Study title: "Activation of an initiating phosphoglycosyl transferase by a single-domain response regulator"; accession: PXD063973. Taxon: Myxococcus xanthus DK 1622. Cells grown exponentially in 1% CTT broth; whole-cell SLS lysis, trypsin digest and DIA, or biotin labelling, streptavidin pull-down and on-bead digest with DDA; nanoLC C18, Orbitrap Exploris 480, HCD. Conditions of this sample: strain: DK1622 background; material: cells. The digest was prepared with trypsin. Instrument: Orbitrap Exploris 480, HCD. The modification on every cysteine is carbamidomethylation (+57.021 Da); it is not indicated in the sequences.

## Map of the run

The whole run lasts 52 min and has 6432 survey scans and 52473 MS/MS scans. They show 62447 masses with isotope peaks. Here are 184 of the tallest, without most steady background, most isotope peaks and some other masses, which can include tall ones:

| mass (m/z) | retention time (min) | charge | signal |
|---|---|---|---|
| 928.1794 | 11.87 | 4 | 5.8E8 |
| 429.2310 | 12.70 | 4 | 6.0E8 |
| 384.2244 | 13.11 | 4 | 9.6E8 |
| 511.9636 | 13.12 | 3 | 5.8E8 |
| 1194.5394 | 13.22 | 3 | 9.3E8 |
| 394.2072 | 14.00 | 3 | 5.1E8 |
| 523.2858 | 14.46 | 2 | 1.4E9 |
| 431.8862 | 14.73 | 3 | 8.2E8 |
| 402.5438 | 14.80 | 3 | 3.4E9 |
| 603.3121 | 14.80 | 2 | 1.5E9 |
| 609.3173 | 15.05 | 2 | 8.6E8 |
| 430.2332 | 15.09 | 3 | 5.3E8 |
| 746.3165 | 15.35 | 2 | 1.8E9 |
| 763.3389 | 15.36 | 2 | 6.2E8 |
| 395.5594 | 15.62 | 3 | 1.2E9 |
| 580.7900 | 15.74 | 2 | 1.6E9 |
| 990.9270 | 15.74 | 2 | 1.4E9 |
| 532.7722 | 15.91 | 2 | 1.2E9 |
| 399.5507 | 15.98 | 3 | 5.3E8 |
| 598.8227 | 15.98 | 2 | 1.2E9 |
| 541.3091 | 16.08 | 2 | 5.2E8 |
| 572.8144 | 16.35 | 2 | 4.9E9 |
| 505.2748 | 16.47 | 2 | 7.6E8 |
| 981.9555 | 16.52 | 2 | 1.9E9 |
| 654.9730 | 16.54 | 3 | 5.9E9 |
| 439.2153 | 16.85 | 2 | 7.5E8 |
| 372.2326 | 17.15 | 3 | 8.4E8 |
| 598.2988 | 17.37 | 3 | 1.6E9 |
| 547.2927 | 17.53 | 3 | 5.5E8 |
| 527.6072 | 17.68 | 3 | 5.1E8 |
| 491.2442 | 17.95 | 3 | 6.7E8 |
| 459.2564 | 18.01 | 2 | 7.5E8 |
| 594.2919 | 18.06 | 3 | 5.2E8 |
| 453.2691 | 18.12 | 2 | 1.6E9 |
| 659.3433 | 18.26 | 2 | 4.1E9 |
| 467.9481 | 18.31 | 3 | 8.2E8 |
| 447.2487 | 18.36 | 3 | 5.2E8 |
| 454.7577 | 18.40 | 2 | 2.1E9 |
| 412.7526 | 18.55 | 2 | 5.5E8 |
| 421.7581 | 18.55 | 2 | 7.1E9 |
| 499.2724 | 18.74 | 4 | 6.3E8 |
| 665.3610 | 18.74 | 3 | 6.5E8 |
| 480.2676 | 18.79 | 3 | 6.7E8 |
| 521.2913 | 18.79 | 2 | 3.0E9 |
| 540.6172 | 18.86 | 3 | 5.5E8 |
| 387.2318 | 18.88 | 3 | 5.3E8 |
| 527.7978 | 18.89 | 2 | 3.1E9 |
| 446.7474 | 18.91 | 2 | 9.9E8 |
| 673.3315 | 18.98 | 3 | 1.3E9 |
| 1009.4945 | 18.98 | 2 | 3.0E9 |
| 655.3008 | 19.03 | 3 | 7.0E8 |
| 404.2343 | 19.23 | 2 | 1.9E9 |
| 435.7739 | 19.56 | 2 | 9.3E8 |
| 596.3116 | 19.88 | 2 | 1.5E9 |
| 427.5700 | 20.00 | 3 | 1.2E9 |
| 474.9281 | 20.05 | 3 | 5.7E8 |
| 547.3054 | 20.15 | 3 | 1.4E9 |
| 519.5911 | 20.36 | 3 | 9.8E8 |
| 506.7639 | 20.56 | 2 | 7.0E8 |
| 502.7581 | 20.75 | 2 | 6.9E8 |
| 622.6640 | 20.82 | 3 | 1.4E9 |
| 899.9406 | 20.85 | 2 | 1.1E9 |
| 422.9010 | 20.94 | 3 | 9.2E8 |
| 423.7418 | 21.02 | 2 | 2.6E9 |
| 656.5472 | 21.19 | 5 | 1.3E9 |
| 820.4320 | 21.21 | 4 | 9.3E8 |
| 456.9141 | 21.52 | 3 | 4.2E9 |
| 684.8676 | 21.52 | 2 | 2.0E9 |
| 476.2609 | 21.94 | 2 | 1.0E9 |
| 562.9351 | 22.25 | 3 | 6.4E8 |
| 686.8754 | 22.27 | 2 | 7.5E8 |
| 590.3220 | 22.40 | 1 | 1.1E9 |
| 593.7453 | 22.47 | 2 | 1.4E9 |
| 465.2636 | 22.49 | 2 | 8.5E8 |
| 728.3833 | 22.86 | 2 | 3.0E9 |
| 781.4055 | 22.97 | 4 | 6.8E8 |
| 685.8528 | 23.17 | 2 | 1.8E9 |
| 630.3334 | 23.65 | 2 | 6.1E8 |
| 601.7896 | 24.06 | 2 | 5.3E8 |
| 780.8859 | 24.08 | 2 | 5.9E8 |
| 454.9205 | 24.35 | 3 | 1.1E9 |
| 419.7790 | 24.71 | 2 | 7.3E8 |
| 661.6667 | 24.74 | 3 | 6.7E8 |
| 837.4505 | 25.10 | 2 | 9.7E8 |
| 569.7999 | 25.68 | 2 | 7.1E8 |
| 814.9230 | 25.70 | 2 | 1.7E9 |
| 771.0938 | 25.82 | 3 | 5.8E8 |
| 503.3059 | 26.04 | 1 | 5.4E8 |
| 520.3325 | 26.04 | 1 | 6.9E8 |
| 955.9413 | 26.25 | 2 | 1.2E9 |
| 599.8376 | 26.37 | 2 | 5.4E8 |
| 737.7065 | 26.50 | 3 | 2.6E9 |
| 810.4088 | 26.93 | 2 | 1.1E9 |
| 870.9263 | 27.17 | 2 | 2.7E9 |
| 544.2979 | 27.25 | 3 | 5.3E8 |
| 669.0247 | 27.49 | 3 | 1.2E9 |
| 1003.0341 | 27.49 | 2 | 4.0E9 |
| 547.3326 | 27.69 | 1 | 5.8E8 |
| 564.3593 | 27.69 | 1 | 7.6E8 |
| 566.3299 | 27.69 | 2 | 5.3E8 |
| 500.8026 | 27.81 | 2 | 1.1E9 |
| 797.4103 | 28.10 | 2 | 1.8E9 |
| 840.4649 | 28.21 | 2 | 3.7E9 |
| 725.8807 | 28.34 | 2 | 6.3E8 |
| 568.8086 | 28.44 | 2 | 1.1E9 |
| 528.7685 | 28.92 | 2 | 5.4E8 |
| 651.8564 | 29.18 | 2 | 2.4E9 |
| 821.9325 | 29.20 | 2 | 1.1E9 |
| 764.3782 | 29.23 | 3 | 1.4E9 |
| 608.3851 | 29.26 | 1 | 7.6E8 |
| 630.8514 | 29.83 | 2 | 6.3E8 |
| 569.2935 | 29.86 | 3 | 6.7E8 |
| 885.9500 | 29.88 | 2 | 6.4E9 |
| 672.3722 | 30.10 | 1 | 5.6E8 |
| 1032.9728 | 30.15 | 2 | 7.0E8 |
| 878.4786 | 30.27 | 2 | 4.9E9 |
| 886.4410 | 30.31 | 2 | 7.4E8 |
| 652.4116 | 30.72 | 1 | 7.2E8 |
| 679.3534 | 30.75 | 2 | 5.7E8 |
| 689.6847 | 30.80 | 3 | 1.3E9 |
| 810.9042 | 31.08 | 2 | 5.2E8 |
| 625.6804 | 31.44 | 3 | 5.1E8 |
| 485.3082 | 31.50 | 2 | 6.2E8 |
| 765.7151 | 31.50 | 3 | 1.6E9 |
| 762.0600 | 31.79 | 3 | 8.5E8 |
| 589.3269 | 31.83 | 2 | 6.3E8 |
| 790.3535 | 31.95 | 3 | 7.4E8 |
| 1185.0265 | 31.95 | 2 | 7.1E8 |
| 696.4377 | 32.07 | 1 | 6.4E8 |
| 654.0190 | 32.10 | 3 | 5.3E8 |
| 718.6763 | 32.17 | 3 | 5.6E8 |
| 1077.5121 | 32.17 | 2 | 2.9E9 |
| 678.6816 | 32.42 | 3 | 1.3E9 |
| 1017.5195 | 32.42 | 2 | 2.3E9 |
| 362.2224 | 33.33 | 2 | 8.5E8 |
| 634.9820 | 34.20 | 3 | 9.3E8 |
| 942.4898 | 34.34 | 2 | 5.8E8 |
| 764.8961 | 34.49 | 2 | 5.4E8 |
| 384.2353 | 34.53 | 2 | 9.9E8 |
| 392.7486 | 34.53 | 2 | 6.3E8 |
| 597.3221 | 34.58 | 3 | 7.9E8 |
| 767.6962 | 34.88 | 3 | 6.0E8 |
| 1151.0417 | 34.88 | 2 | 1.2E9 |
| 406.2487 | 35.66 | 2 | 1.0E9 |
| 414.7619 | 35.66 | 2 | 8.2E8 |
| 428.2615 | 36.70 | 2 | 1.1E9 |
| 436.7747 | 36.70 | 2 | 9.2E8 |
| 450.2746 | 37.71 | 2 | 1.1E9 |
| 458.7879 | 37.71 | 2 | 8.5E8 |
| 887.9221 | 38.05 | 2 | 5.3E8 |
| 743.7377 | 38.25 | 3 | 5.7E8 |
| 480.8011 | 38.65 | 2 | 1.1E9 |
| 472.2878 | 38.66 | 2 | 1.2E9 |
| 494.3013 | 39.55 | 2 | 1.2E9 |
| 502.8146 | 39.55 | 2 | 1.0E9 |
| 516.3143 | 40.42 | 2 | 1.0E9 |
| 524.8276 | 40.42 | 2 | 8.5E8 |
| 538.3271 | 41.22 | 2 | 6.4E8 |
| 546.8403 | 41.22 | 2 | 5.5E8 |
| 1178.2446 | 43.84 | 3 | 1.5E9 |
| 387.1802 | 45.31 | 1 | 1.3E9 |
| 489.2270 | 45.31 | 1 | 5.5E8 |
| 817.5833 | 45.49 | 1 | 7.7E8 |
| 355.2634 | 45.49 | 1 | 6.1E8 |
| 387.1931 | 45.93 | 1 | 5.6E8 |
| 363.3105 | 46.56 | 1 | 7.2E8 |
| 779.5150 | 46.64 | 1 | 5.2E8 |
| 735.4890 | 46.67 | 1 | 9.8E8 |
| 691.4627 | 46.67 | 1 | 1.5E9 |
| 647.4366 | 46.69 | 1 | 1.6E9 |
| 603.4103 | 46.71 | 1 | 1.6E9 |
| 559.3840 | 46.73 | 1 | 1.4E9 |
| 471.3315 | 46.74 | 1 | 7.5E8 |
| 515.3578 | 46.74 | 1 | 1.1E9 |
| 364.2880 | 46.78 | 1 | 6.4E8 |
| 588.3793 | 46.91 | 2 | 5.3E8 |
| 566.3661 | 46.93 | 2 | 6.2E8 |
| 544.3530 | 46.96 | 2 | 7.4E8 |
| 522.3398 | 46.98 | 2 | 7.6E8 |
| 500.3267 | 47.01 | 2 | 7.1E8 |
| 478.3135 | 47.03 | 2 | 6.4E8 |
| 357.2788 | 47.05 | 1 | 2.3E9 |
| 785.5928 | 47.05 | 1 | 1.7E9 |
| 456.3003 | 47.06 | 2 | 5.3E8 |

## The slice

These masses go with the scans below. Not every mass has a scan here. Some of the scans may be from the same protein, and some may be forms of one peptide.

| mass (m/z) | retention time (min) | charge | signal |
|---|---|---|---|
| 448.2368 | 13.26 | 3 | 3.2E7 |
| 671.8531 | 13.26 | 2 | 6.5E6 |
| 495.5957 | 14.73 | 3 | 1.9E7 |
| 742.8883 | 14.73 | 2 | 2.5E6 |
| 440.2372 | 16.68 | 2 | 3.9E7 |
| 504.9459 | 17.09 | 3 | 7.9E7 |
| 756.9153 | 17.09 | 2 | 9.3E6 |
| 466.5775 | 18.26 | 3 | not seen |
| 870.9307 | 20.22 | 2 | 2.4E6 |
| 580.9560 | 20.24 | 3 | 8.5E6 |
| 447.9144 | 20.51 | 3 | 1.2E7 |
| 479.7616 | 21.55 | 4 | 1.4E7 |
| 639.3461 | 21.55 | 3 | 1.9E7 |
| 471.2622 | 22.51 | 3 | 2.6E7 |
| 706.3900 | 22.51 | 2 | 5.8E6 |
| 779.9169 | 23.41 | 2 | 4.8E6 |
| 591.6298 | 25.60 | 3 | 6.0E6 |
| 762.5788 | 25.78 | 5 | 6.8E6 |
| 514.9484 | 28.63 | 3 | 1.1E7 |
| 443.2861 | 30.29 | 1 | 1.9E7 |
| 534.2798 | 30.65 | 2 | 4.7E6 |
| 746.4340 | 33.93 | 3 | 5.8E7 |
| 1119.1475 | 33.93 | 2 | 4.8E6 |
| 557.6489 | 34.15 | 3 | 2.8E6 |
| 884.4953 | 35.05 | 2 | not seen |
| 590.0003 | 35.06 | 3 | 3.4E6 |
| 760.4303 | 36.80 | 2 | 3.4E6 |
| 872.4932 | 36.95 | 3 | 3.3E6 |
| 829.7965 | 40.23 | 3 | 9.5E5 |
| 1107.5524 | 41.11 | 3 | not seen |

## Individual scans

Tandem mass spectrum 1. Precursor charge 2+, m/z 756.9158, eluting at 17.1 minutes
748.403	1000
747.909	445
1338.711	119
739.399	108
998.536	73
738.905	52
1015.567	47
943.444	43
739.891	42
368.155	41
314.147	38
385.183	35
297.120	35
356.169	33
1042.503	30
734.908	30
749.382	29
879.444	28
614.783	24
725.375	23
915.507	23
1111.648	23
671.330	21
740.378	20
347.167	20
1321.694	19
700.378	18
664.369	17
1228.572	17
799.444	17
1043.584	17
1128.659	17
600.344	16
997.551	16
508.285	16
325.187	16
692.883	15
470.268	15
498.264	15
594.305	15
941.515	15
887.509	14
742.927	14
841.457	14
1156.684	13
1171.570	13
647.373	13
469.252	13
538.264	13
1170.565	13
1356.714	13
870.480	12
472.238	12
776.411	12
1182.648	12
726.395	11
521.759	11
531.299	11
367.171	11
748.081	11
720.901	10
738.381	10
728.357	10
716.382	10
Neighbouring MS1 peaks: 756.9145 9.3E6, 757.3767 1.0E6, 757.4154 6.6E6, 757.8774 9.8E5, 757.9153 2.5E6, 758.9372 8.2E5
Potential peptides:
1) QGQAIGAAVTLRGDR (confidence 99%)
Peak annotations: b3-NH3 at 297.12 | b3 at 314.15 | y3 at 347.17 | b4-H2O at 367.17 | b4-NH3 at 368.16 | b4 at 385.18 | b5 at 498.26 | y10++ at 508.29 | b6-NH3 at 538.26 | y12++ at 600.34 | y13++ at 664.37 | y14++ at 692.88 | y6-NH3 at 700.38 | prec-H2O++ at 747.91 | prec-NH3++ at 748.40 | y7-NH3 at 799.44 | y8-NH3 at 870.48 | y8 at 887.51 | y9-NH3 at 941.52 | y10-H2O at 997.55 | y10-NH3 at 998.54 | y10 at 1015.57 | y11 at 1128.66 | y12-NH3 at 1182.65 | b14-NH3 at 1321.69 | b14 at 1338.71

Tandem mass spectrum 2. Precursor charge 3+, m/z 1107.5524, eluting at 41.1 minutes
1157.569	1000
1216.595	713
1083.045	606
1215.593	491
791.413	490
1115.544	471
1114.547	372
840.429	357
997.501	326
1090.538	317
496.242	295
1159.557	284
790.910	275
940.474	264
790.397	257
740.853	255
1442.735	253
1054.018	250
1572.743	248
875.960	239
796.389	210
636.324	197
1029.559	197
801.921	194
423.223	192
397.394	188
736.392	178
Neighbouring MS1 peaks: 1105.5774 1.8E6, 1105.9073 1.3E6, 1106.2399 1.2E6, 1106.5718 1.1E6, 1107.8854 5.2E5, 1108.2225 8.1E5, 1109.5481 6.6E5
Potential peptides:
1) FPYQVNTHGLPPEVVAENLTGYVEAVYGEK (confidence 60%)
Peak annotations: PPEV internal at 423.22 | y4 at 496.24 | b13++ at 740.85 | b14++ at 790.40 | y10 at 1114.55 | y10 M+1 at 1115.54 | b10 at 1157.57 | y11 at 1215.59 | y11 M+1 at 1216.60 | y13 at 1442.74

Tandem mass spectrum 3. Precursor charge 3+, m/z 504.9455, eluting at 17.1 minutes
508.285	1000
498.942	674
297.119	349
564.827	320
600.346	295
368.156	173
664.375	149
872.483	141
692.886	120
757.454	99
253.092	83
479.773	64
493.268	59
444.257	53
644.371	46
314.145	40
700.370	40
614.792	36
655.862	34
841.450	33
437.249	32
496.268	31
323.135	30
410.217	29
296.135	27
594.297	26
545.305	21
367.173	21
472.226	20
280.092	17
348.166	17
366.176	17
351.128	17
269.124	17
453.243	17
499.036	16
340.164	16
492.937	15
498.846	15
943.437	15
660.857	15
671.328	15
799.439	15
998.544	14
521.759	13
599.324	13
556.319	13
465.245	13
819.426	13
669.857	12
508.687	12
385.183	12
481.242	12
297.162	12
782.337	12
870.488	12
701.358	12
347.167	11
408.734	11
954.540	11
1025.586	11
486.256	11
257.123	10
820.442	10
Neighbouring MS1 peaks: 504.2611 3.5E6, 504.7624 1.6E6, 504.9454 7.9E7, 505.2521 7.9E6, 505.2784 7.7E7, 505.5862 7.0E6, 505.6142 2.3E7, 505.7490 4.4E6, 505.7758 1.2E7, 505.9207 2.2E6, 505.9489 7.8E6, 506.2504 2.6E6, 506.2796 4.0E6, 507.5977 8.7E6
The same neutral mass as scan 1, in a different charge state and at about the same time. Shared peaks include scan 1's b3, b4, y3, y10++, y12++, y13++ and y14++.
Potential peptides:
1) QGQAIGAAVTLRGDR (confidence 99%)
Peak annotations: GQA internal at 257.12 | b3-H2O at 296.14 | b3-NH3 at 297.12 | b3 at 314.15 | y3 at 347.17 | b4-H2O at 367.17 | b4-NH3 at 368.16 | b4 at 385.18 | y7++ at 408.73 | y8++ at 444.26 | y9++ at 479.77 | b5-NH3 at 481.24 | prec-H2O+++ at 498.94 | y10++ at 508.29 | y11-NH3++ at 556.32 | y11++ at 564.83 | y5-NH3 at 599.32 | y12++ at 600.35 | y13-NH3++ at 655.86 | b14-H2O++ at 660.86 | y13++ at 664.38 | b14++ at 669.86 | y14++ at 692.89 | y6-NH3 at 700.37 | y7-NH3 at 799.44 | y10-NH3 at 998.54
Further peaks fit a co-eluting peptide: HDLVEQLR (2+, m/z 505.27): b2 at 253.09 | b3 at 366.18 | b4 at 465.25 | y4 at 545.31 | y5 at 644.37 | y6 at 757.45 | y7 at 872.48

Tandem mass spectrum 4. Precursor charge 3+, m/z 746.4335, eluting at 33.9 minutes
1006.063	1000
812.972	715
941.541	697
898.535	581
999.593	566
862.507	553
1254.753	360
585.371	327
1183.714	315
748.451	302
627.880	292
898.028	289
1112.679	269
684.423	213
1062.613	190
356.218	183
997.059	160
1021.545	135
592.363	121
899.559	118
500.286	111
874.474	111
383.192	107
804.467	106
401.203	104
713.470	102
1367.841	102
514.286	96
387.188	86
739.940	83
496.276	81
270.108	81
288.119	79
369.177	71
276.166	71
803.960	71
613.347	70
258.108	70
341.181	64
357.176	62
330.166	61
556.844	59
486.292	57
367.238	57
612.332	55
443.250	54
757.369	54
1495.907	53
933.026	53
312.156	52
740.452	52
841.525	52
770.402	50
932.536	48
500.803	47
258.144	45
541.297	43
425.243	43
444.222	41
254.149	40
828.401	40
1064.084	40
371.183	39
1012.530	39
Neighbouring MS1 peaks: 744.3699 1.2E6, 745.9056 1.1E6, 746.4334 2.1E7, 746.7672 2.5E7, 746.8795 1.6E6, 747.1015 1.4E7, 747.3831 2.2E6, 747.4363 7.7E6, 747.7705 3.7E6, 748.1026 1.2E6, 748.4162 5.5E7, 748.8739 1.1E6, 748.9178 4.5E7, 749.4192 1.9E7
Potential peptides:
1) ILESAVEQLAAITGQKPIVTR (confidence 99%)
Peak annotations: EQ internal at 258.11 | SAV internal at 258.14 | ESA-H2O internal at 270.11 | y2 at 276.17 | ESA internal at 288.12 | LES-H2O internal at 312.16 | LES internal at 330.17 | b3 at 356.22 | VEQ internal at 357.18 | ESAV internal at 387.19 | LESA internal at 401.20 | b4-H2O at 425.24 | b4 at 443.25 | a5 at 486.29 | b5-H2O at 496.28 | b5 at 514.29 | y10++ at 556.84 | y5 at 585.37 | y11++ at 592.36 | y12++ at 627.88 | y13++ at 684.42 | y6 at 713.47 | y14-NH3++ at 739.94 | y14++ at 748.45 | y15-H2O++ at 803.96 | y15-NH3++ at 804.47 | y15++ at 812.97 | y7 at 841.53 | y16++ at 862.51 | y17++ at 898.03 | y17++ M+1 at 898.54 | y18-H2O++ at 932.54 | y18-NH3++ at 933.03 | y18++ at 941.54 | y19-H2O++ at 997.06 | y9 at 999.59 | y19++ at 1006.06 | y20++ at 1062.61 | y10 at 1112.68 | y11 at 1183.71 | y12 at 1254.75 | y13 at 1367.84 | y14 at 1495.91

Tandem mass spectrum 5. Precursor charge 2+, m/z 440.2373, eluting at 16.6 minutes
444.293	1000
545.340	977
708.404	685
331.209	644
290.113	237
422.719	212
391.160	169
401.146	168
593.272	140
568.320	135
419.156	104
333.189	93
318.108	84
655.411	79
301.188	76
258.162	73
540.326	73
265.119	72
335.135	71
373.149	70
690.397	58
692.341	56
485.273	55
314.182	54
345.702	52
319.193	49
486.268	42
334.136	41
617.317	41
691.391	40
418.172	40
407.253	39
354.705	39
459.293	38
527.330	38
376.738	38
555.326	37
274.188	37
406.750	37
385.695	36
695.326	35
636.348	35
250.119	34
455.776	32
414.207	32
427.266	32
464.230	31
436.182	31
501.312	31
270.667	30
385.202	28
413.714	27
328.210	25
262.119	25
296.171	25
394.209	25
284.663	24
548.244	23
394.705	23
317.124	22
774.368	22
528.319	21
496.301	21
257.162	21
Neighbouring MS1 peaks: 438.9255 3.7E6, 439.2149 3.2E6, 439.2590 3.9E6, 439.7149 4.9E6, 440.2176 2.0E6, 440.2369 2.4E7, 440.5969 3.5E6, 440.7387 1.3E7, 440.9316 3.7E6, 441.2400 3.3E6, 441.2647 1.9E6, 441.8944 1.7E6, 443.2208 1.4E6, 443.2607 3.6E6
Potential peptides:
1) GNYTLGVR (confidence 99%)
Peak annotations: y2-NH3 at 257.16 | YT internal at 265.12 | y2 at 274.19 | y3-NH3 at 314.18 | b3-H2O at 317.12 | b3-NH3 at 318.11 | y3 at 331.21 | b3 at 335.14 | y6-H2O++ at 345.70 | y6++ at 354.71 | b4-H2O at 418.17 | b4-NH3 at 419.16 | y4-NH3 at 427.27 | b4 at 436.18 | y4 at 444.29 | y5-H2O at 527.33 | y5-NH3 at 528.32 | y5 at 545.34 | y6-H2O at 690.40 | y6 at 708.40

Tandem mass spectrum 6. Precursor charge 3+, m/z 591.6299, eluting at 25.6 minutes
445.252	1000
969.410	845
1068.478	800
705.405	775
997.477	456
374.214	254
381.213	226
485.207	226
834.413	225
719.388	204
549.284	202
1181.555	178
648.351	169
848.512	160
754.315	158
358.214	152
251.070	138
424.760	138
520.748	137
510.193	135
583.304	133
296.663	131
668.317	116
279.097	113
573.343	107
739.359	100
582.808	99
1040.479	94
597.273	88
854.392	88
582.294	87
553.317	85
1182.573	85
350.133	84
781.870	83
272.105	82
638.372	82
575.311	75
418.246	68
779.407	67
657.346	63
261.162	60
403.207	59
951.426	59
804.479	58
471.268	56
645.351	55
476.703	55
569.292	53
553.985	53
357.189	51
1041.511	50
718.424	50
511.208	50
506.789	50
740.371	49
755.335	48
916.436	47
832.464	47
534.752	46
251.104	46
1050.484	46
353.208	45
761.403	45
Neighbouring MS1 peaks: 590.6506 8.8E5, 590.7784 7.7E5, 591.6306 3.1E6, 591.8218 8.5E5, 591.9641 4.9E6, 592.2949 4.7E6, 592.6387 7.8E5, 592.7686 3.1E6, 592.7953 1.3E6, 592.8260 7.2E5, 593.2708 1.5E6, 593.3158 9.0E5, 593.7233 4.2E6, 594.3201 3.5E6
Potential peptides:
1) SQMIHAADDVLFAQAR (confidence 99%)
Peak annotations: LF internal at 261.16 | y5++ at 296.66 | y6++ at 353.21 | y3-NH3 at 357.19 | y3 at 374.21 | y4 at 445.25 | b9-NH3++ at 476.70 | b9++ at 485.21 | b10++ at 534.75 | b5 at 597.27 | y12++ at 657.35 | b6 at 668.32 | y6 at 705.41 | b7 at 739.36 | y14++ at 779.41 | y7 at 804.48 | y15-H2O++ at 834.41 | b8 at 854.39 | b9 at 969.41 | a10 at 1040.48 | b10-H2O at 1050.48 | b10 at 1068.48 | b11 at 1181.56

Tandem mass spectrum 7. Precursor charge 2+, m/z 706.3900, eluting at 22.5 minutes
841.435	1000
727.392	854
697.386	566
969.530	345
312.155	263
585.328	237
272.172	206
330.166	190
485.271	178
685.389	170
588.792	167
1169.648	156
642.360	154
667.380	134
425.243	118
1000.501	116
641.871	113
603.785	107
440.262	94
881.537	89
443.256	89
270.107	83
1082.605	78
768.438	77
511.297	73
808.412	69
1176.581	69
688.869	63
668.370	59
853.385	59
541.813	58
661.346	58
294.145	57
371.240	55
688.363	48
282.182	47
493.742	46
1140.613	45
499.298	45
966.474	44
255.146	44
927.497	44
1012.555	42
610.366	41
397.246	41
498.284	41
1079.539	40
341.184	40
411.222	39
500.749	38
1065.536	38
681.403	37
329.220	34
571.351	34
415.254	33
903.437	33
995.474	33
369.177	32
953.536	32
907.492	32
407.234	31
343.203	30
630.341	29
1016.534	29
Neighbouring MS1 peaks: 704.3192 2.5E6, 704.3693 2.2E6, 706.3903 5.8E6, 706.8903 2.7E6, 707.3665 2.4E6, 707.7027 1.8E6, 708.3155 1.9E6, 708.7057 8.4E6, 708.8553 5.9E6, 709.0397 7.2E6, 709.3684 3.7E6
Potential peptides:
1) ELSLKNPMQVPR (confidence 99%)
Peak annotations: y2-NH3 at 255.15 | y2 at 272.17 | b3-H2O at 312.16 | SLK internal at 329.22 | b3 at 330.17 | b6++ at 343.20 | y3 at 371.24 | a4 at 415.25 | b4-H2O at 425.24 | b4 at 443.26 | y8++ at 485.27 | y4 at 499.30 | y9++ at 541.81 | b5 at 571.35 | y10++ at 585.33 | y5 at 630.34 | y11++ at 641.87 | b6-H2O at 667.38 | b6-NH3 at 668.37 | b6 at 685.39 | prec-H2O++ at 697.39 | y6 at 727.39 | y7 at 841.44 | y8 at 969.53 | y9 at 1082.61 | b10 at 1140.61 | y10 at 1169.65

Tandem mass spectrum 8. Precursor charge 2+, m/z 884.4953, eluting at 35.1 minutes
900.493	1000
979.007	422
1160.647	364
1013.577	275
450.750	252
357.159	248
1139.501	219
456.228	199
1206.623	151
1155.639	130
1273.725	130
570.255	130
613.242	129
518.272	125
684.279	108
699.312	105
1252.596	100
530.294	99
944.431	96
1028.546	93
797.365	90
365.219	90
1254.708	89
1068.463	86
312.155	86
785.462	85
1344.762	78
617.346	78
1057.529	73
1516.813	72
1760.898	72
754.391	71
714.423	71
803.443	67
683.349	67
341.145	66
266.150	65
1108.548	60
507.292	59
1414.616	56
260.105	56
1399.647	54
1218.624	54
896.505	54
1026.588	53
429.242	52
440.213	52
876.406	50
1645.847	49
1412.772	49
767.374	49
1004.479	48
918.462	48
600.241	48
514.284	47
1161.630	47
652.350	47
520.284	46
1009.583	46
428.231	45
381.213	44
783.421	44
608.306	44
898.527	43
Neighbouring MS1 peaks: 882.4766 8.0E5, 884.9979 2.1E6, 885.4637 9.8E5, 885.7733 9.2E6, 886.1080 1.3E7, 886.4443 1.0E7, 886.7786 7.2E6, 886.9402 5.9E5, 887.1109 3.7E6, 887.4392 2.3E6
Against scan 4, this peptide measures about 469.30 Da lighter. Shared peaks include that scan's b5. Moved by the same mass: that scan's y9 to 530.29 (y5 here), y11 to 714.42 (y7 here), y12 to 785.46 (y8 here), y13 to 898.53 (y9 here), y14 to 1026.59 (y10 here).
Potential peptides:
1) ILESAVEQLAAITGQKP (confidence 90%)
Peak annotations: y4 at 429.24 | b5 at 514.28 | y5 at 530.29 | y7 at 714.42 | y8 at 785.46 | y9 at 898.53 | y10-NH3 at 1009.58 | y10 at 1026.59 | y11 at 1155.64 | y12 at 1254.71 | y14 at 1412.77

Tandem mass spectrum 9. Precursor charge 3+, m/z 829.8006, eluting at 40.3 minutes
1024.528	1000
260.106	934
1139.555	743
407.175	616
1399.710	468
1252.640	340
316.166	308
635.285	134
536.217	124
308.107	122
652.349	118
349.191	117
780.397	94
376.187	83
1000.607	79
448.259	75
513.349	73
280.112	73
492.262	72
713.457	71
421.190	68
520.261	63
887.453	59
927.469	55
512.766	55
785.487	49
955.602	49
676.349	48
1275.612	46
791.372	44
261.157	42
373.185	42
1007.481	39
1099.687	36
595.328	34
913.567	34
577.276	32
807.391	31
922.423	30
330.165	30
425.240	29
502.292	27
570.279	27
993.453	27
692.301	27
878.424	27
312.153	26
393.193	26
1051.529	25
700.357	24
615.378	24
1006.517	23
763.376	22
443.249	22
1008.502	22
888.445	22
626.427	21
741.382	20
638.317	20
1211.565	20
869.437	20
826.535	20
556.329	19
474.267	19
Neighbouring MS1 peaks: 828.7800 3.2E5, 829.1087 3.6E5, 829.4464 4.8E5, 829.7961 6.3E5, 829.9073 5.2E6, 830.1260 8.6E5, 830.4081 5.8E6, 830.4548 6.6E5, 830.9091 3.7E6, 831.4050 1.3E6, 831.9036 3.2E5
Potential peptides:
1) VTLSDGSVQPYAGLVSSISLPGLVK (confidence 90%)
Peak annotations: y5 at 513.35 | y6 at 626.43 | y7 at 713.46 | b8-H2O at 741.38 | y8 at 826.54 | b9-H2O at 869.44 | b9 at 887.45 | y9 at 913.57 | y10 at 1000.61 | y11 at 1099.69 | b13 at 1275.61
Further peaks fit a co-eluting peptide: VCFIDPFQGFVMAK (2+, m/z 829.91): b2 at 260.11 | y3 at 349.19 | b3 at 407.18 | y4 at 448.26 | b4 at 520.26 | y5 at 595.33 | b5 at 635.29 | y6 at 652.35 | y9 at 1024.53 | y10 at 1139.56 | b10 at 1211.57 | y11 at 1252.64 | y12 at 1399.71

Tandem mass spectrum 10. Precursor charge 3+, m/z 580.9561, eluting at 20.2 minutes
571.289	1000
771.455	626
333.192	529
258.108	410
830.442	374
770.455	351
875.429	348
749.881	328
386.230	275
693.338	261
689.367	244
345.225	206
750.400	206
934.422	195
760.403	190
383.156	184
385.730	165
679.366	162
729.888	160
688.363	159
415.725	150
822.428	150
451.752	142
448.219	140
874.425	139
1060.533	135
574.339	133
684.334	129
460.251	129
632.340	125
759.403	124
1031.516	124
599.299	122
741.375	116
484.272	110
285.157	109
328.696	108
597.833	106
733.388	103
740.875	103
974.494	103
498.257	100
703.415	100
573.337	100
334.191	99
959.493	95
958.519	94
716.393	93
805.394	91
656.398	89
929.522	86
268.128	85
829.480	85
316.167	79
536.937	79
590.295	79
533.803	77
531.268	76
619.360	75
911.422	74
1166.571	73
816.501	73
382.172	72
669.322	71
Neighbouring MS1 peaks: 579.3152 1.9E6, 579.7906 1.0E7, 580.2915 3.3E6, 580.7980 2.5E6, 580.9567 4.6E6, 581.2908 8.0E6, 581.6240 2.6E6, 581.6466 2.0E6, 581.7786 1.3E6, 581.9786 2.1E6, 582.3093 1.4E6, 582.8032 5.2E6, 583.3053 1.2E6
Potential peptides:
1) GGQLSTHTEPTAIDWK (confidence 99%)
Peak annotations: y2-NH3 at 316.17 | y2 at 333.19 | y7++ at 415.73 | y3 at 448.22 | PTAID internal at 498.26 | y10-H2O++ at 590.30 | y10++ at 599.30 | y5 at 632.34 | y12-H2O++ at 684.33 | y12++ at 693.34 | y6 at 733.39 | y13-H2O++ at 740.88 | y13-NH3++ at 741.38 | y13++ at 749.88 | y14-NH3++ at 805.39 | y7 at 830.44 | b9 at 911.42 | y9 at 1060.53

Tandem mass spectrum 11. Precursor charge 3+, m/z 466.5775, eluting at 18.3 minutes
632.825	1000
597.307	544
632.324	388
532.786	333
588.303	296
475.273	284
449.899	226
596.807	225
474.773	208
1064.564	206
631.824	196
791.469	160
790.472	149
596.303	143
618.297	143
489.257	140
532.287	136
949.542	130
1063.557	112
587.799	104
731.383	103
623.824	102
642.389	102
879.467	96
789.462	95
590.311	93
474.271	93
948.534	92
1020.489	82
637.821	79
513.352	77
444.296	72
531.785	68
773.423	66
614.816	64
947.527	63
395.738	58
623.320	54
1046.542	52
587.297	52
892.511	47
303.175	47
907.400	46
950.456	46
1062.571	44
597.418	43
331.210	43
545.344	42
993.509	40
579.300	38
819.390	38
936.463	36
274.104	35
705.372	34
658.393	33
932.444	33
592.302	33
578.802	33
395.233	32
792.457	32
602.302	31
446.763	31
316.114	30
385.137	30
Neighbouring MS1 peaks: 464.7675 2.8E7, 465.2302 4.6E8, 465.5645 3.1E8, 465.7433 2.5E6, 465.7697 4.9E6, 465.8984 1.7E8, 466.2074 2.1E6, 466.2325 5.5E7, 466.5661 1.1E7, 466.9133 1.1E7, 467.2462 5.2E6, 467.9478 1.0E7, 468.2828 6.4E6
Compared with scan 5, this peptide measures about 518.25 Da heavier. Shared peaks include scan 5's y3, y4 and y5.
Potential peptides:
1) AFDGKGNYTLGVR (confidence 90%)
Peak annotations: y3 at 331.21 | y4 at 444.30 | y10++ at 532.79 | y5 at 545.34 | y11++ at 590.31 | y8 at 879.47

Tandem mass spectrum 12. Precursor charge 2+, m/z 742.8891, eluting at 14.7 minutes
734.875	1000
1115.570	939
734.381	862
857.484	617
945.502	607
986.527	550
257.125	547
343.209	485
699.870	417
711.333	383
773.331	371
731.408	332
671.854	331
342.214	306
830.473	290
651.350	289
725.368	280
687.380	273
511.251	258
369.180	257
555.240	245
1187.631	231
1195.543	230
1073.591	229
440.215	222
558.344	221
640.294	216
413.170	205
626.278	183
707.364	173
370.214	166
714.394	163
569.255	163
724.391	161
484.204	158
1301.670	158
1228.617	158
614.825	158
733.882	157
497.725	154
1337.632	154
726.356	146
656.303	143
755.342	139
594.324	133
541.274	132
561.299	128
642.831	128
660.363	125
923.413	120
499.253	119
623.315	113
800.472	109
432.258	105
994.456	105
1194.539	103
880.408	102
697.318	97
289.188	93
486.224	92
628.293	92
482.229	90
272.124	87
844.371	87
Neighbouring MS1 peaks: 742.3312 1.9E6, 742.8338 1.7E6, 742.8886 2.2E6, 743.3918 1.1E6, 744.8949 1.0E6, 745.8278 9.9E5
Potential peptides:
1) AANIEEGLESKPAR (confidence 99%)
Peak annotations: b3 at 257.13 | a4 at 342.21 | y3 at 343.21 | b4 at 370.21 | b5-NH3 at 482.23 | b5 at 499.25 | y5 at 558.34 | y11++ at 614.83 | b6 at 628.29 | y12++ at 671.85 | y6 at 687.38 | y13++ at 707.36 | prec-H2O++ at 733.88 | prec-NH3++ at 734.38 | y7 at 800.47 | y8 at 857.48 | y9 at 986.53 | y10 at 1115.57

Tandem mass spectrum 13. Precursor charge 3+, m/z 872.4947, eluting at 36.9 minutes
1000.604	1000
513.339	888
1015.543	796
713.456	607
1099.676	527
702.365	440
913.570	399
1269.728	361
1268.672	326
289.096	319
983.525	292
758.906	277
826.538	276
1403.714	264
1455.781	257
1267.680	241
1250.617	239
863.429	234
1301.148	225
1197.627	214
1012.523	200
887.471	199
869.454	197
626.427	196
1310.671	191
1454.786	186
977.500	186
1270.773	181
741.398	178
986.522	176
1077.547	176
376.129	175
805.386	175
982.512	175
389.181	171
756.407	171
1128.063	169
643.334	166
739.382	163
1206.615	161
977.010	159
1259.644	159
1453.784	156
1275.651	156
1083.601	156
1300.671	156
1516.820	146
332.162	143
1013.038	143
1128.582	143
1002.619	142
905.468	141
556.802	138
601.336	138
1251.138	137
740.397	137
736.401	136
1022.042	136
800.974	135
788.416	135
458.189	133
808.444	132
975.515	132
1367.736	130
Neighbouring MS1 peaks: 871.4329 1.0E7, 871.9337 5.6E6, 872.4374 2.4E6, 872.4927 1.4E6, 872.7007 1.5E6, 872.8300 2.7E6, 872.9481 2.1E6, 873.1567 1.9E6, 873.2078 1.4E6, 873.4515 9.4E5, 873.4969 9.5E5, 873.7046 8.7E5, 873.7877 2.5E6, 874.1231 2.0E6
Against scan 9, the neutral mass is about 128.08 Da heavier. Recurring here: scan 9's y5, y6, y7, y8, y9, y10 and y11. Moved by the same mass: that scan's b9 to 1015.54 (b10 here), b13 to 1403.71 (b14 here).
Potential peptides:
1) KVTLSDGSVQPYAGLVSSISLPGLVK (confidence 99%)
Peak annotations: PYA internal at 332.16 | QPY internal at 389.18 | y5 at 513.34 | b11++ at 556.80 | PYAGLV internal at 601.34 | y6 at 626.43 | b14++ at 702.37 | y7 at 713.46 | b15++ at 758.91 | b8 at 788.42 | y16++ at 800.97 | b16++ at 808.44 | y8 at 826.54 | b9 at 887.47 | y9 at 913.57 | b20-H2O++ at 986.52 | y10 at 1000.60 | b10 at 1015.54 | y11 at 1099.68 | b12 at 1275.65 | b14 at 1403.71 | b15 at 1516.82

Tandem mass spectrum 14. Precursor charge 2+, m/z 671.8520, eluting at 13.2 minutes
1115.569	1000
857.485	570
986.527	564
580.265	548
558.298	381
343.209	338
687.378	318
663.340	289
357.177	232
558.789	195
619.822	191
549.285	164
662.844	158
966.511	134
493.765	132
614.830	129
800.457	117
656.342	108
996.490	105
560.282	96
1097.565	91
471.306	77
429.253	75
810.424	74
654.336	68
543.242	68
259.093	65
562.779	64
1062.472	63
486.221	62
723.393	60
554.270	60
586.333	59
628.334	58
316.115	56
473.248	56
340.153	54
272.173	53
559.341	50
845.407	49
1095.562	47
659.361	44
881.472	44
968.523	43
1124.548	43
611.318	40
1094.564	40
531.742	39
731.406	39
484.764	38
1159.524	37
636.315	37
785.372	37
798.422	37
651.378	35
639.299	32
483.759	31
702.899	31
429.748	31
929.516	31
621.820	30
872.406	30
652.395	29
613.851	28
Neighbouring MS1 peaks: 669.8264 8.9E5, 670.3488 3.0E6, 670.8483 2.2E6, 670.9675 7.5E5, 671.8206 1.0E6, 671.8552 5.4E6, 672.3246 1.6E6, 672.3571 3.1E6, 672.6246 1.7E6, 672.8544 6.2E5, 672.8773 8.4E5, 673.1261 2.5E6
Against scan 12, this peptide measures about 142.07 Da lighter. Recurring here: scan 12's y3, y6, y7, y8, y9, y10 and y11++. Moved by the same mass: that scan's b5 to 357.18 (b3 here), b6 to 486.22 (b4 here).
Potential peptides:
1) NIEEGLESKPAR (confidence 99%)
Peak annotations: EE internal at 259.09 | EEG internal at 316.12 | b3-NH3 at 340.15 | y3 at 343.21 | b3 at 357.18 | y8++ at 429.25 | y4 at 471.31 | y9-H2O++ at 484.76 | b4 at 486.22 | y9++ at 493.77 | b5 at 543.24 | b10++ at 549.29 | y10++ at 558.30 | y11++ at 614.83 | b6-NH3 at 639.30 | prec-H2O++ at 662.84 | prec-NH3++ at 663.34 | y6 at 687.38 | b7 at 785.37 | y7 at 800.46 | y8 at 857.49 | b8 at 872.41 | y9-H2O at 968.52 | y9 at 986.53 | b10 at 1097.57 | y10 at 1115.57

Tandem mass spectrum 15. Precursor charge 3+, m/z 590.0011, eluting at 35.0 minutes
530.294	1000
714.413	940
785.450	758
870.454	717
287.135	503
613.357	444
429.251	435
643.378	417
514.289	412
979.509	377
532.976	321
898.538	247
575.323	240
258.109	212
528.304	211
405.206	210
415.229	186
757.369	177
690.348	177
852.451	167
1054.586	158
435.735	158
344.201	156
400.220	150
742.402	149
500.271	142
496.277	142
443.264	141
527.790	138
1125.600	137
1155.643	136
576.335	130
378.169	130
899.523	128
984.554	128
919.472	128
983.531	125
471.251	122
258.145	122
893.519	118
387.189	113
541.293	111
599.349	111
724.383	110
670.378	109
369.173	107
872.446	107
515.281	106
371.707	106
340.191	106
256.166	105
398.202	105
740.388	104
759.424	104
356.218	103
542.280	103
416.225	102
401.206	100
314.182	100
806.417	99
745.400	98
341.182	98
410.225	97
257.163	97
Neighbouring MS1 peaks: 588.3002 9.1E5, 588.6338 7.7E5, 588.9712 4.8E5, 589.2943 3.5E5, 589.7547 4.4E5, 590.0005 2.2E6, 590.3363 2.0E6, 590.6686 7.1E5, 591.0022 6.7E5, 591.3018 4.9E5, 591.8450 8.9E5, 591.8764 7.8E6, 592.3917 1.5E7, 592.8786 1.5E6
The same neutral mass as scan 8, at another charge and at about the same time. Shared peaks include scan 8's b5, y4, y5, y7, y8, y9 and y11.
Potential peptides:
1) ILESAVEQLAAITGQKP (confidence 99%)
Peak annotations: LAA internal at 256.17 | QK internal at 257.16 | EQ internal at 258.11 | SAV internal at 258.15 | TGQ internal at 287.14 | GQK internal at 314.18 | b3 at 356.22 | ESAV internal at 387.19 | ITGQ internal at 400.22 | LESA internal at 401.21 | TGQK internal at 415.23 | y4 at 429.25 | b5-H2O at 496.28 | b5 at 514.29 | y5 at 530.29 | b6 at 613.36 | y6 at 643.38 | y7 at 714.41 | b7-H2O at 724.38 | b7 at 742.40 | y8 at 785.45 | b8-H2O at 852.45 | b8 at 870.45 | y9 at 898.54 | b9 at 983.53 | b10 at 1054.59 | b11 at 1125.60 | y11 at 1155.64

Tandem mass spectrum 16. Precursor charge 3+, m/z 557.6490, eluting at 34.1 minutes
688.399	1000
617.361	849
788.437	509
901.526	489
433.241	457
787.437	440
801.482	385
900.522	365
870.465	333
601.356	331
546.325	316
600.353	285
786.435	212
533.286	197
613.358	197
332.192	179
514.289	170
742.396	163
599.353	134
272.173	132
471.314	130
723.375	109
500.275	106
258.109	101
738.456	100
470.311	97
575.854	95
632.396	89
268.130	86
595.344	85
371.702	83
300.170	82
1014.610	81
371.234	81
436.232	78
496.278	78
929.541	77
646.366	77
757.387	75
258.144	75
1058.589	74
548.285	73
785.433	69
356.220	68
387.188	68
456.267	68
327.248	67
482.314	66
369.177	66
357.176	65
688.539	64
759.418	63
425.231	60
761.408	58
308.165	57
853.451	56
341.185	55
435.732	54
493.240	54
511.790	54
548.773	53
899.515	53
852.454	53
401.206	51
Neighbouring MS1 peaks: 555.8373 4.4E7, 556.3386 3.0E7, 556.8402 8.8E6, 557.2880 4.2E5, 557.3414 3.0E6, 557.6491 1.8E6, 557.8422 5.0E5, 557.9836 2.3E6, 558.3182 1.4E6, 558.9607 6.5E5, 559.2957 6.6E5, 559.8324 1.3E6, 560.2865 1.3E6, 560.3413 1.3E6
Compared with scan 8, the neutral mass is about 97.05 Da lighter. The peaks in common include scan 8's b5. Shifted by that mass: scan 8's y4 to 332.19 (y3 here), y5 to 433.24 (y4 here), y7 to 617.36 (y6 here), y8 to 688.40 (y7 here), y9 to 801.48 (y8 here).
Potential peptides:
1) ILESAVEQLAAITGQK (confidence 99%)
Peak annotations: EQ internal at 258.11 | y2-NH3 at 258.14 | y3 at 332.19 | b3 at 356.22 | VEQ internal at 357.18 | ESAV internal at 387.19 | LESA internal at 401.21 | y4 at 433.24 | y9-H2O++ at 456.27 | b5-H2O at 496.28 | b5 at 514.29 | y5 at 546.33 | b6-H2O at 595.34 | y6-H2O at 599.35 | b6 at 613.36 | y6 at 617.36 | y7 at 688.40 | b7 at 742.40 | y8 at 801.48 | b8-H2O at 852.45 | b8-H2O M+1 at 853.45 | b8 at 870.47 | y9 at 929.54 | y10 at 1058.59

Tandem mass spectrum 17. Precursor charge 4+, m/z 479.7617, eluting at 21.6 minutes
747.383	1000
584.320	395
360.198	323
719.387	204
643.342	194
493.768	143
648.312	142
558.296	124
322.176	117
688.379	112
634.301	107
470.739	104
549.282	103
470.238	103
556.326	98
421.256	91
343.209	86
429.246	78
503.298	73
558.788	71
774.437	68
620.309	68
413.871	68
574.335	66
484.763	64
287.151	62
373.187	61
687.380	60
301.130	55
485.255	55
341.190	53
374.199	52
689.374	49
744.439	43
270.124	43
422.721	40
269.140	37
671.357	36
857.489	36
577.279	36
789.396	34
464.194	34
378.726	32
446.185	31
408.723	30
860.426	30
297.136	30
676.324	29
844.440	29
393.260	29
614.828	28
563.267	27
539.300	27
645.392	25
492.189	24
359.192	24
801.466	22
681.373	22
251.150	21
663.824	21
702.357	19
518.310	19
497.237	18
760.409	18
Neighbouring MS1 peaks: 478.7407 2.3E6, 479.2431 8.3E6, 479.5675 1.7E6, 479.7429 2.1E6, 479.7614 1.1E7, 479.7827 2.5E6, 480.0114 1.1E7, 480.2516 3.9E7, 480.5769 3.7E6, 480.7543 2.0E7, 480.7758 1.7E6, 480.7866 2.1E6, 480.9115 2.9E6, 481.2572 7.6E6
Against scan 12, the neutral mass is about 431.25 Da heavier. Recurring here: scan 12's y3, y6, y8 and y11++. Shifted by that mass: scan 12's b3 to 688.38 (b7 here), b4 to 801.47 (b8 here).
Potential peptides:
1) KVGFAANIEEGLESKPAR (confidence 99%)
Peak annotations: y3 at 343.21 | y8++ at 429.25 | y9-H2O++ at 484.76 | y9-NH3++ at 485.26 | y9++ at 493.77 | b5 at 503.30 | y10-H2O++ at 549.28 | b6-H2O at 556.33 | b11++ at 558.79 | b6 at 574.34 | y11++ at 614.83 | b7-NH3 at 671.36 | y6 at 687.38 | b7 at 688.38 | b8 at 801.47 | y8 at 857.49

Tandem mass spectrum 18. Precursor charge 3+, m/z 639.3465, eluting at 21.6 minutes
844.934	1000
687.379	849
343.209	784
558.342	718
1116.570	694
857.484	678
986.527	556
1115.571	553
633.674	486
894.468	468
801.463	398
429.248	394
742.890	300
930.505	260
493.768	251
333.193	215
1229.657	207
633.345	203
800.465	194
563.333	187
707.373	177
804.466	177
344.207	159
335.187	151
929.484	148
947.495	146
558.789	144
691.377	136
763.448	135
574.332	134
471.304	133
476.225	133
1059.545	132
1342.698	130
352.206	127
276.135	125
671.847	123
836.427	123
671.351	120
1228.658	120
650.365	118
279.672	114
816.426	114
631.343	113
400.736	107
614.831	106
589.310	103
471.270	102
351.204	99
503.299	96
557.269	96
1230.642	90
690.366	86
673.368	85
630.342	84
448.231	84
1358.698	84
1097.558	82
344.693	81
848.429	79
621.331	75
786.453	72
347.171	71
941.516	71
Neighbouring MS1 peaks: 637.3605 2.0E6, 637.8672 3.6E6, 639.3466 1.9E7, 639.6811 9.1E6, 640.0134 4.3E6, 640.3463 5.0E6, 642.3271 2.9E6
The same neutral mass as scan 17, in a different charge state and at about the same time. Recurring here: that scan's b8, b11++, y3, y6, y8, y8++, y9++ and y11++.
Potential peptides:
1) KVGFAANIEEGLESKPAR (confidence 99%)
Peak annotations: GFA internal at 276.14 | y5++ at 279.67 | y6-H2O++ at 335.19 | y3 at 343.21 | b7++ at 344.69 | GFAA internal at 347.17 | y7++ at 400.74 | y8++ at 429.25 | y4 at 471.30 | y9++ at 493.77 | b5 at 503.30 | y5 at 558.34 | b11++ at 558.79 | b6 at 574.33 | y11++ at 614.83 | prec-H2O+++ at 633.35 | prec-NH3+++ at 633.67 | b7-NH3 at 671.35 | y12++ at 671.85 | y6 at 687.38 | y13++ at 707.37 | y14++ at 742.89 | y7 at 800.47 | b8 at 801.46 | y15++ at 816.43 | y16-NH3++ at 836.43 | y16++ at 844.93 | y8 at 857.48 | y17++ at 894.47 | b9 at 930.51 | y9 at 986.53 | b10 at 1059.55 | y10-H2O at 1097.56 | y10 at 1115.57 | b11 at 1116.57 | y11 at 1228.66 | b12 at 1229.66 | y12 at 1342.70 | b13 at 1358.70

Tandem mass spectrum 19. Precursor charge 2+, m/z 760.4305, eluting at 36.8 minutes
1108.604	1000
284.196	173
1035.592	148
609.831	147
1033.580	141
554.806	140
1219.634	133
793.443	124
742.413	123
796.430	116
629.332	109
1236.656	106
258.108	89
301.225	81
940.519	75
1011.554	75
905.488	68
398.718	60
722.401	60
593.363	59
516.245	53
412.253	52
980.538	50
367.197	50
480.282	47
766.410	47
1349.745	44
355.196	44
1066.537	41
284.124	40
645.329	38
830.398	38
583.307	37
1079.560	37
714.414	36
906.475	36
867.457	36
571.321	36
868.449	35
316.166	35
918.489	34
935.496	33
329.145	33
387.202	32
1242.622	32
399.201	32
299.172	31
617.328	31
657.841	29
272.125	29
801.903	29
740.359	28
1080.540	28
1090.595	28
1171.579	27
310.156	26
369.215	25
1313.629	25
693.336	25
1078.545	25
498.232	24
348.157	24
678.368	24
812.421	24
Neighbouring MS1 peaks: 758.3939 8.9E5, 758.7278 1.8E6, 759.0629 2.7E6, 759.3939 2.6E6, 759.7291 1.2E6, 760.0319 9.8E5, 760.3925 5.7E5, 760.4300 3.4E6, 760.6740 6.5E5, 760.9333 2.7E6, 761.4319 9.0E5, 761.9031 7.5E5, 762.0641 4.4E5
Potential peptides:
1) AVIQPAFAELLYGK (confidence 99%)
Peak annotations: b3 at 284.20 | PAF internal at 316.17 | FAE internal at 348.16 | y3 at 367.20 | PAFA internal at 387.20 | b4 at 412.25 | y4 at 480.28 | PAFAE internal at 516.25 | y10++ at 554.81 | y5 at 593.36 | y11-H2O++ at 609.83 | PAFAEL internal at 629.33 | y6 at 722.40 | y7 at 793.44 | y8 at 940.52 | y9 at 1011.55 | y10-H2O at 1090.60 | y10 at 1108.60 | y11-NH3 at 1219.63 | y11 at 1236.66 | y12 at 1349.75

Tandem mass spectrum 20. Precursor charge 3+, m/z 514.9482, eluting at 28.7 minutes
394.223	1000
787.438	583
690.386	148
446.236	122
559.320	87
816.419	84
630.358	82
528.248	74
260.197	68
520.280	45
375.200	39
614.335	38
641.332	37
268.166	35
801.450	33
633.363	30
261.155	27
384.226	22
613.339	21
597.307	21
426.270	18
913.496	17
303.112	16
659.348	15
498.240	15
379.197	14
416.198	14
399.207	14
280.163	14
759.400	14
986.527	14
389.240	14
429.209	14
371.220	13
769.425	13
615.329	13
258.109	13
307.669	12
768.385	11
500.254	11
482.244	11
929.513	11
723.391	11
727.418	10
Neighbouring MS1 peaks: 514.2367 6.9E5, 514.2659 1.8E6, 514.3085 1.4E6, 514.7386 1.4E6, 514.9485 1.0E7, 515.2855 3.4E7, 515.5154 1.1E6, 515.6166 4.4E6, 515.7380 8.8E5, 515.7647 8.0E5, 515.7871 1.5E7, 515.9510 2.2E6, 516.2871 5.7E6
Potential peptides:
1) IVVNMGLGEALANNK (confidence 99%)
Peak annotations: GEA internal at 258.11 | y2 at 261.16 | y5++ at 280.16 | NMG internal at 303.11 | y3 at 375.20 | NMGL internal at 416.20 | b4 at 426.27 | y4-NH3 at 429.21 | y4 at 446.24 | y5 at 559.32 | b6-NH3 at 597.31 | y6-NH3 at 613.34 | b6 at 614.34 | y6 at 630.36 | b7 at 727.42 | y7 at 759.40 | y8 at 816.42 | y9 at 929.51 | y10 at 986.53
Further peaks fit a co-eluting peptide: EIPGLMELK (2+, m/z 515.29): y2 at 260.20 | y3 at 389.24 | y4 at 520.28 | y5 at 633.36 | b6 at 641.33 | y6 at 690.39 | y7 at 787.44

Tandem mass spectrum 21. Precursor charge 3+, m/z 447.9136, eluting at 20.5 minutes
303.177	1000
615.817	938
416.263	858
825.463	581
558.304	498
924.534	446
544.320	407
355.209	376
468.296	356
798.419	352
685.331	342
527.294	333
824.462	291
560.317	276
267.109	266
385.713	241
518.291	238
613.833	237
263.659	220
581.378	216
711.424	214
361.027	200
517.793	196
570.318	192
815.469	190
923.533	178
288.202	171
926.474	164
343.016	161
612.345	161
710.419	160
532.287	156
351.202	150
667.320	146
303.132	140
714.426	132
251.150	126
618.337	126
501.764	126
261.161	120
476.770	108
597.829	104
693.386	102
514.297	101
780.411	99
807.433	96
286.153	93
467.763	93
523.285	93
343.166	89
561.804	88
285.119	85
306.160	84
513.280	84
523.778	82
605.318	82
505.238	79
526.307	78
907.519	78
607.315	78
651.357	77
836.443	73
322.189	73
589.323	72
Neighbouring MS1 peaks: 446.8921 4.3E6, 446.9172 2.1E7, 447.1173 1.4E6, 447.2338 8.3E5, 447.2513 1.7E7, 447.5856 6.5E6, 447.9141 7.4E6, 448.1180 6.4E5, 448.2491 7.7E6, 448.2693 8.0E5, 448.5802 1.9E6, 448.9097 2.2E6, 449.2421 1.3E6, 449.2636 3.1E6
Potential peptides:
1) FLEHTGIQIAGR (confidence 99%)
Peak annotations: b2 at 261.16 | y3-NH3 at 286.15 | y3 at 303.18 | b6++ at 343.17 | y4 at 416.26 | y9-H2O++ at 467.76 | y9++ at 476.77 | y5-NH3 at 527.29 | y10-H2O++ at 532.29 | y5 at 544.32 | y11-NH3++ at 589.32 | y11++ at 597.83 | b6-H2O at 667.32 | b6 at 685.33 | y7 at 714.43 | b7-H2O at 780.41 | b7 at 798.42 | y8 at 815.47 | b8 at 926.47
Further peaks fit a co-eluting peptide: LSSQVNEILHAK (3+, m/z 446.92): y3 at 355.21 | y4 at 468.30 | y5 at 581.38 | y6 at 710.42 | y7 at 824.46 | y8 at 923.53

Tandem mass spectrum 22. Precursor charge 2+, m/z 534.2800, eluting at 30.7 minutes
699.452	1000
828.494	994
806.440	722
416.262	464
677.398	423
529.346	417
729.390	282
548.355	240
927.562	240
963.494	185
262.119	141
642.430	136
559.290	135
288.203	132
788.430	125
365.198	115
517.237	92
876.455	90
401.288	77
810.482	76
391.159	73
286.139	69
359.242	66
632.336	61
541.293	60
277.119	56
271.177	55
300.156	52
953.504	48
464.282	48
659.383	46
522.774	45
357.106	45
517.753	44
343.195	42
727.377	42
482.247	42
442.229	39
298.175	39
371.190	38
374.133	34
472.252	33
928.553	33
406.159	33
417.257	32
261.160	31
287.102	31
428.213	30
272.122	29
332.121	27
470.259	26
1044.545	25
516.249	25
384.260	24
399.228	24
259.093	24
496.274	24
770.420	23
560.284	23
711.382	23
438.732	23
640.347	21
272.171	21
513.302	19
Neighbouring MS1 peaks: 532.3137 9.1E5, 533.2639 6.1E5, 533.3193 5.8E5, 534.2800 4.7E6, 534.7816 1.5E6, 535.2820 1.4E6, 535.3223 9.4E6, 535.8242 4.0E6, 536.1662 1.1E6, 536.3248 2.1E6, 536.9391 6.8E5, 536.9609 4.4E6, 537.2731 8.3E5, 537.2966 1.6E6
Potential peptides:
1) NFEEFILR (confidence 99%)
Peak annotations: b2 at 262.12 | y2-NH3 at 271.18 | y2 at 288.20 | b3-NH3 at 374.13 | y3-NH3 at 384.26 | b3 at 391.16 | y3 at 401.29 | FEE internal at 406.16 | y4 at 548.36 | y5-H2O at 659.38 | y5 at 677.40 | y6-H2O at 788.43 | y6 at 806.44 | y7 at 953.50

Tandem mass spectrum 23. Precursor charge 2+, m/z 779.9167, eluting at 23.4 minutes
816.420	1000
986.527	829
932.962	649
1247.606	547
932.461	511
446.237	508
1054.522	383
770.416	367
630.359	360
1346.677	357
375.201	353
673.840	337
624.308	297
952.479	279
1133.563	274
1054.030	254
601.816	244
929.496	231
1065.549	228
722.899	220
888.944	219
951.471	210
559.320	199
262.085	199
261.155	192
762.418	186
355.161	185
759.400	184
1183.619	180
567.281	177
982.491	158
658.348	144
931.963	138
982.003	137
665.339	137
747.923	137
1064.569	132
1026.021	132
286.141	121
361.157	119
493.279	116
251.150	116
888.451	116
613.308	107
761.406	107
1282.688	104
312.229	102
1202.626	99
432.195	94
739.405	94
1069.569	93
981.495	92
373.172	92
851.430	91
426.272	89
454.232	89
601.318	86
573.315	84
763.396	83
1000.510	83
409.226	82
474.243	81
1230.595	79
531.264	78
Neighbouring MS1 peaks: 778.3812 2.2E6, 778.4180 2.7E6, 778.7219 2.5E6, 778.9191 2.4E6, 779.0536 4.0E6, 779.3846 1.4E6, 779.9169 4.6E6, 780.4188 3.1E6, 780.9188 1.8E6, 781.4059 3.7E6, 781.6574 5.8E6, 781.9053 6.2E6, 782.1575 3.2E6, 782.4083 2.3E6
Compared with scan 20, the neutral mass is about 16.00 Da heavier. Recurring here: that scan's y3, y4, y5, y6, y7, y8, y9 and y10.
Potential peptides:
1) IVVNM[Oxidation]GLGEALANNK (confidence 99%)
Peak annotations: y2 at 261.16 | NM[Oxidation] internal at 262.09 | b3 at 312.23 | VNM[Oxidation] internal at 361.16 | y3 at 375.20 | b4 at 426.27 | NM[Oxidation]GL internal at 432.20 | y4 at 446.24 | y5 at 559.32 | y11++ at 567.28 | b6-NH3 at 613.31 | y12++ at 624.31 | y6 at 630.36 | y13++ at 673.84 | prec-CH4SO++ at 747.92 | y7 at 759.40 | y8 at 816.42 | y9 at 929.50 | y10 at 986.53 | b10 at 1000.51 | y11-CH4SO at 1069.57 | y11 at 1133.56 | y12 at 1247.61 | y13 at 1346.68

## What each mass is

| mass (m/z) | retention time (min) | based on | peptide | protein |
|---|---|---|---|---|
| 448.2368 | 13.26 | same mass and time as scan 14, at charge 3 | NIEEGLESKPAR | rplE |
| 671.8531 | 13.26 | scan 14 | NIEEGLESKPAR | rplE |
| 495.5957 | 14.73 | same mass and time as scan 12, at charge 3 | AANIEEGLESKPAR | rplE |
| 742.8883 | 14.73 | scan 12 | AANIEEGLESKPAR | rplE |
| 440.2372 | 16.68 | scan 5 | GNYTLGVR | rplE |
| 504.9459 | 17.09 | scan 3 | QGQAIGAAVTLRGDR | rplE |
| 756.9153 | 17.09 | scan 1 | QGQAIGAAVTLRGDR | rplE |
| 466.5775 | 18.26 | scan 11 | AFDGKGNYTLGVR | rplE |
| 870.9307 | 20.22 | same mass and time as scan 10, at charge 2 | GGQLSTHTEPTAIDWK | Amine oxidase domain-containing protein (Q1DAZ2) |
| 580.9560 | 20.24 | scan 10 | GGQLSTHTEPTAIDWK | Amine oxidase domain-containing protein (Q1DAZ2) |
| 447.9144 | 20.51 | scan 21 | FLEHTGIQIAGR | Amine oxidase domain-containing protein (Q1DAZ2) |
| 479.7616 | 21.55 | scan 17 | KVGFAANIEEGLESKPAR | rplE |
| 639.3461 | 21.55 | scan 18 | KVGFAANIEEGLESKPAR | rplE |
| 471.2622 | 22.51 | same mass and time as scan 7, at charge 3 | ELSLKNPMQVPR | rplE |
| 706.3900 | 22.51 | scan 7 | ELSLKNPMQVPR | rplE |
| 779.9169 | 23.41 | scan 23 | IVVNM[Oxidation]GLGEALANNK | rplE |
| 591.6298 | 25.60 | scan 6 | SQMIHAADDVLFAQAR | Amine oxidase domain-containing protein (Q1DAZ2) |
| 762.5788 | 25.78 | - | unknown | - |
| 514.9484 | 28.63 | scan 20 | IVVNMGLGEALANNK | rplE |
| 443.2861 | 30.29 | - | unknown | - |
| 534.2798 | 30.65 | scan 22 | NFEEFILR | Amine oxidase domain-containing protein (Q1DAZ2) |
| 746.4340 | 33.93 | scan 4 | ILESAVEQLAAITGQKPIVTR | rplE |
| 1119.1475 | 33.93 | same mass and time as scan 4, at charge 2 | ILESAVEQLAAITGQKPIVTR | rplE |
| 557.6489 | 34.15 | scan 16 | ILESAVEQLAAITGQK | rplE |
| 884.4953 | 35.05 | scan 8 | ILESAVEQLAAITGQKP | rplE |
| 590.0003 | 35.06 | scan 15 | ILESAVEQLAAITGQKP | rplE |
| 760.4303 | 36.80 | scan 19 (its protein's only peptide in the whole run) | AVIQPAFAELLYGK | trmB (rests on one peptide) |
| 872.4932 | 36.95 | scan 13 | KVTLSDGSVQPYAGLVSSISLPGLVK | Amine oxidase domain-containing protein (Q1DAZ2) |
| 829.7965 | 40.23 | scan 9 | VTLSDGSVQPYAGLVSSISLPGLVK | Amine oxidase domain-containing protein (Q1DAZ2) |
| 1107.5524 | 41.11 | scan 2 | FPYQVNTHGLPPEVVAENLTGYVEAVYGEK (uncertain) | Amine oxidase domain-containing protein (Q1DAZ2), if the peptide is right |

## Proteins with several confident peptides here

- Scans 1, 3, 4, 5, 7, 8, 11, 12, 14, 15, 16, 17, 18, 20 and 23: 11 peptides of Large ribosomal subunit protein uL5 (rplE, A0A4Y6CCR0). These scans cover residues 24-41, 57-68, 72-107, 119-133 and 159-171 of its 217 residues.
- Scans 6, 9, 10, 13, 21 and 22: 6 peptides of Amine oxidase domain-containing protein (MXAN_1943, Q1DAZ2). These scans cover residues 132-139, 221-236, 239-264, 363-378 and 401-412 of its 437 residues. Scan 2 may belong here too.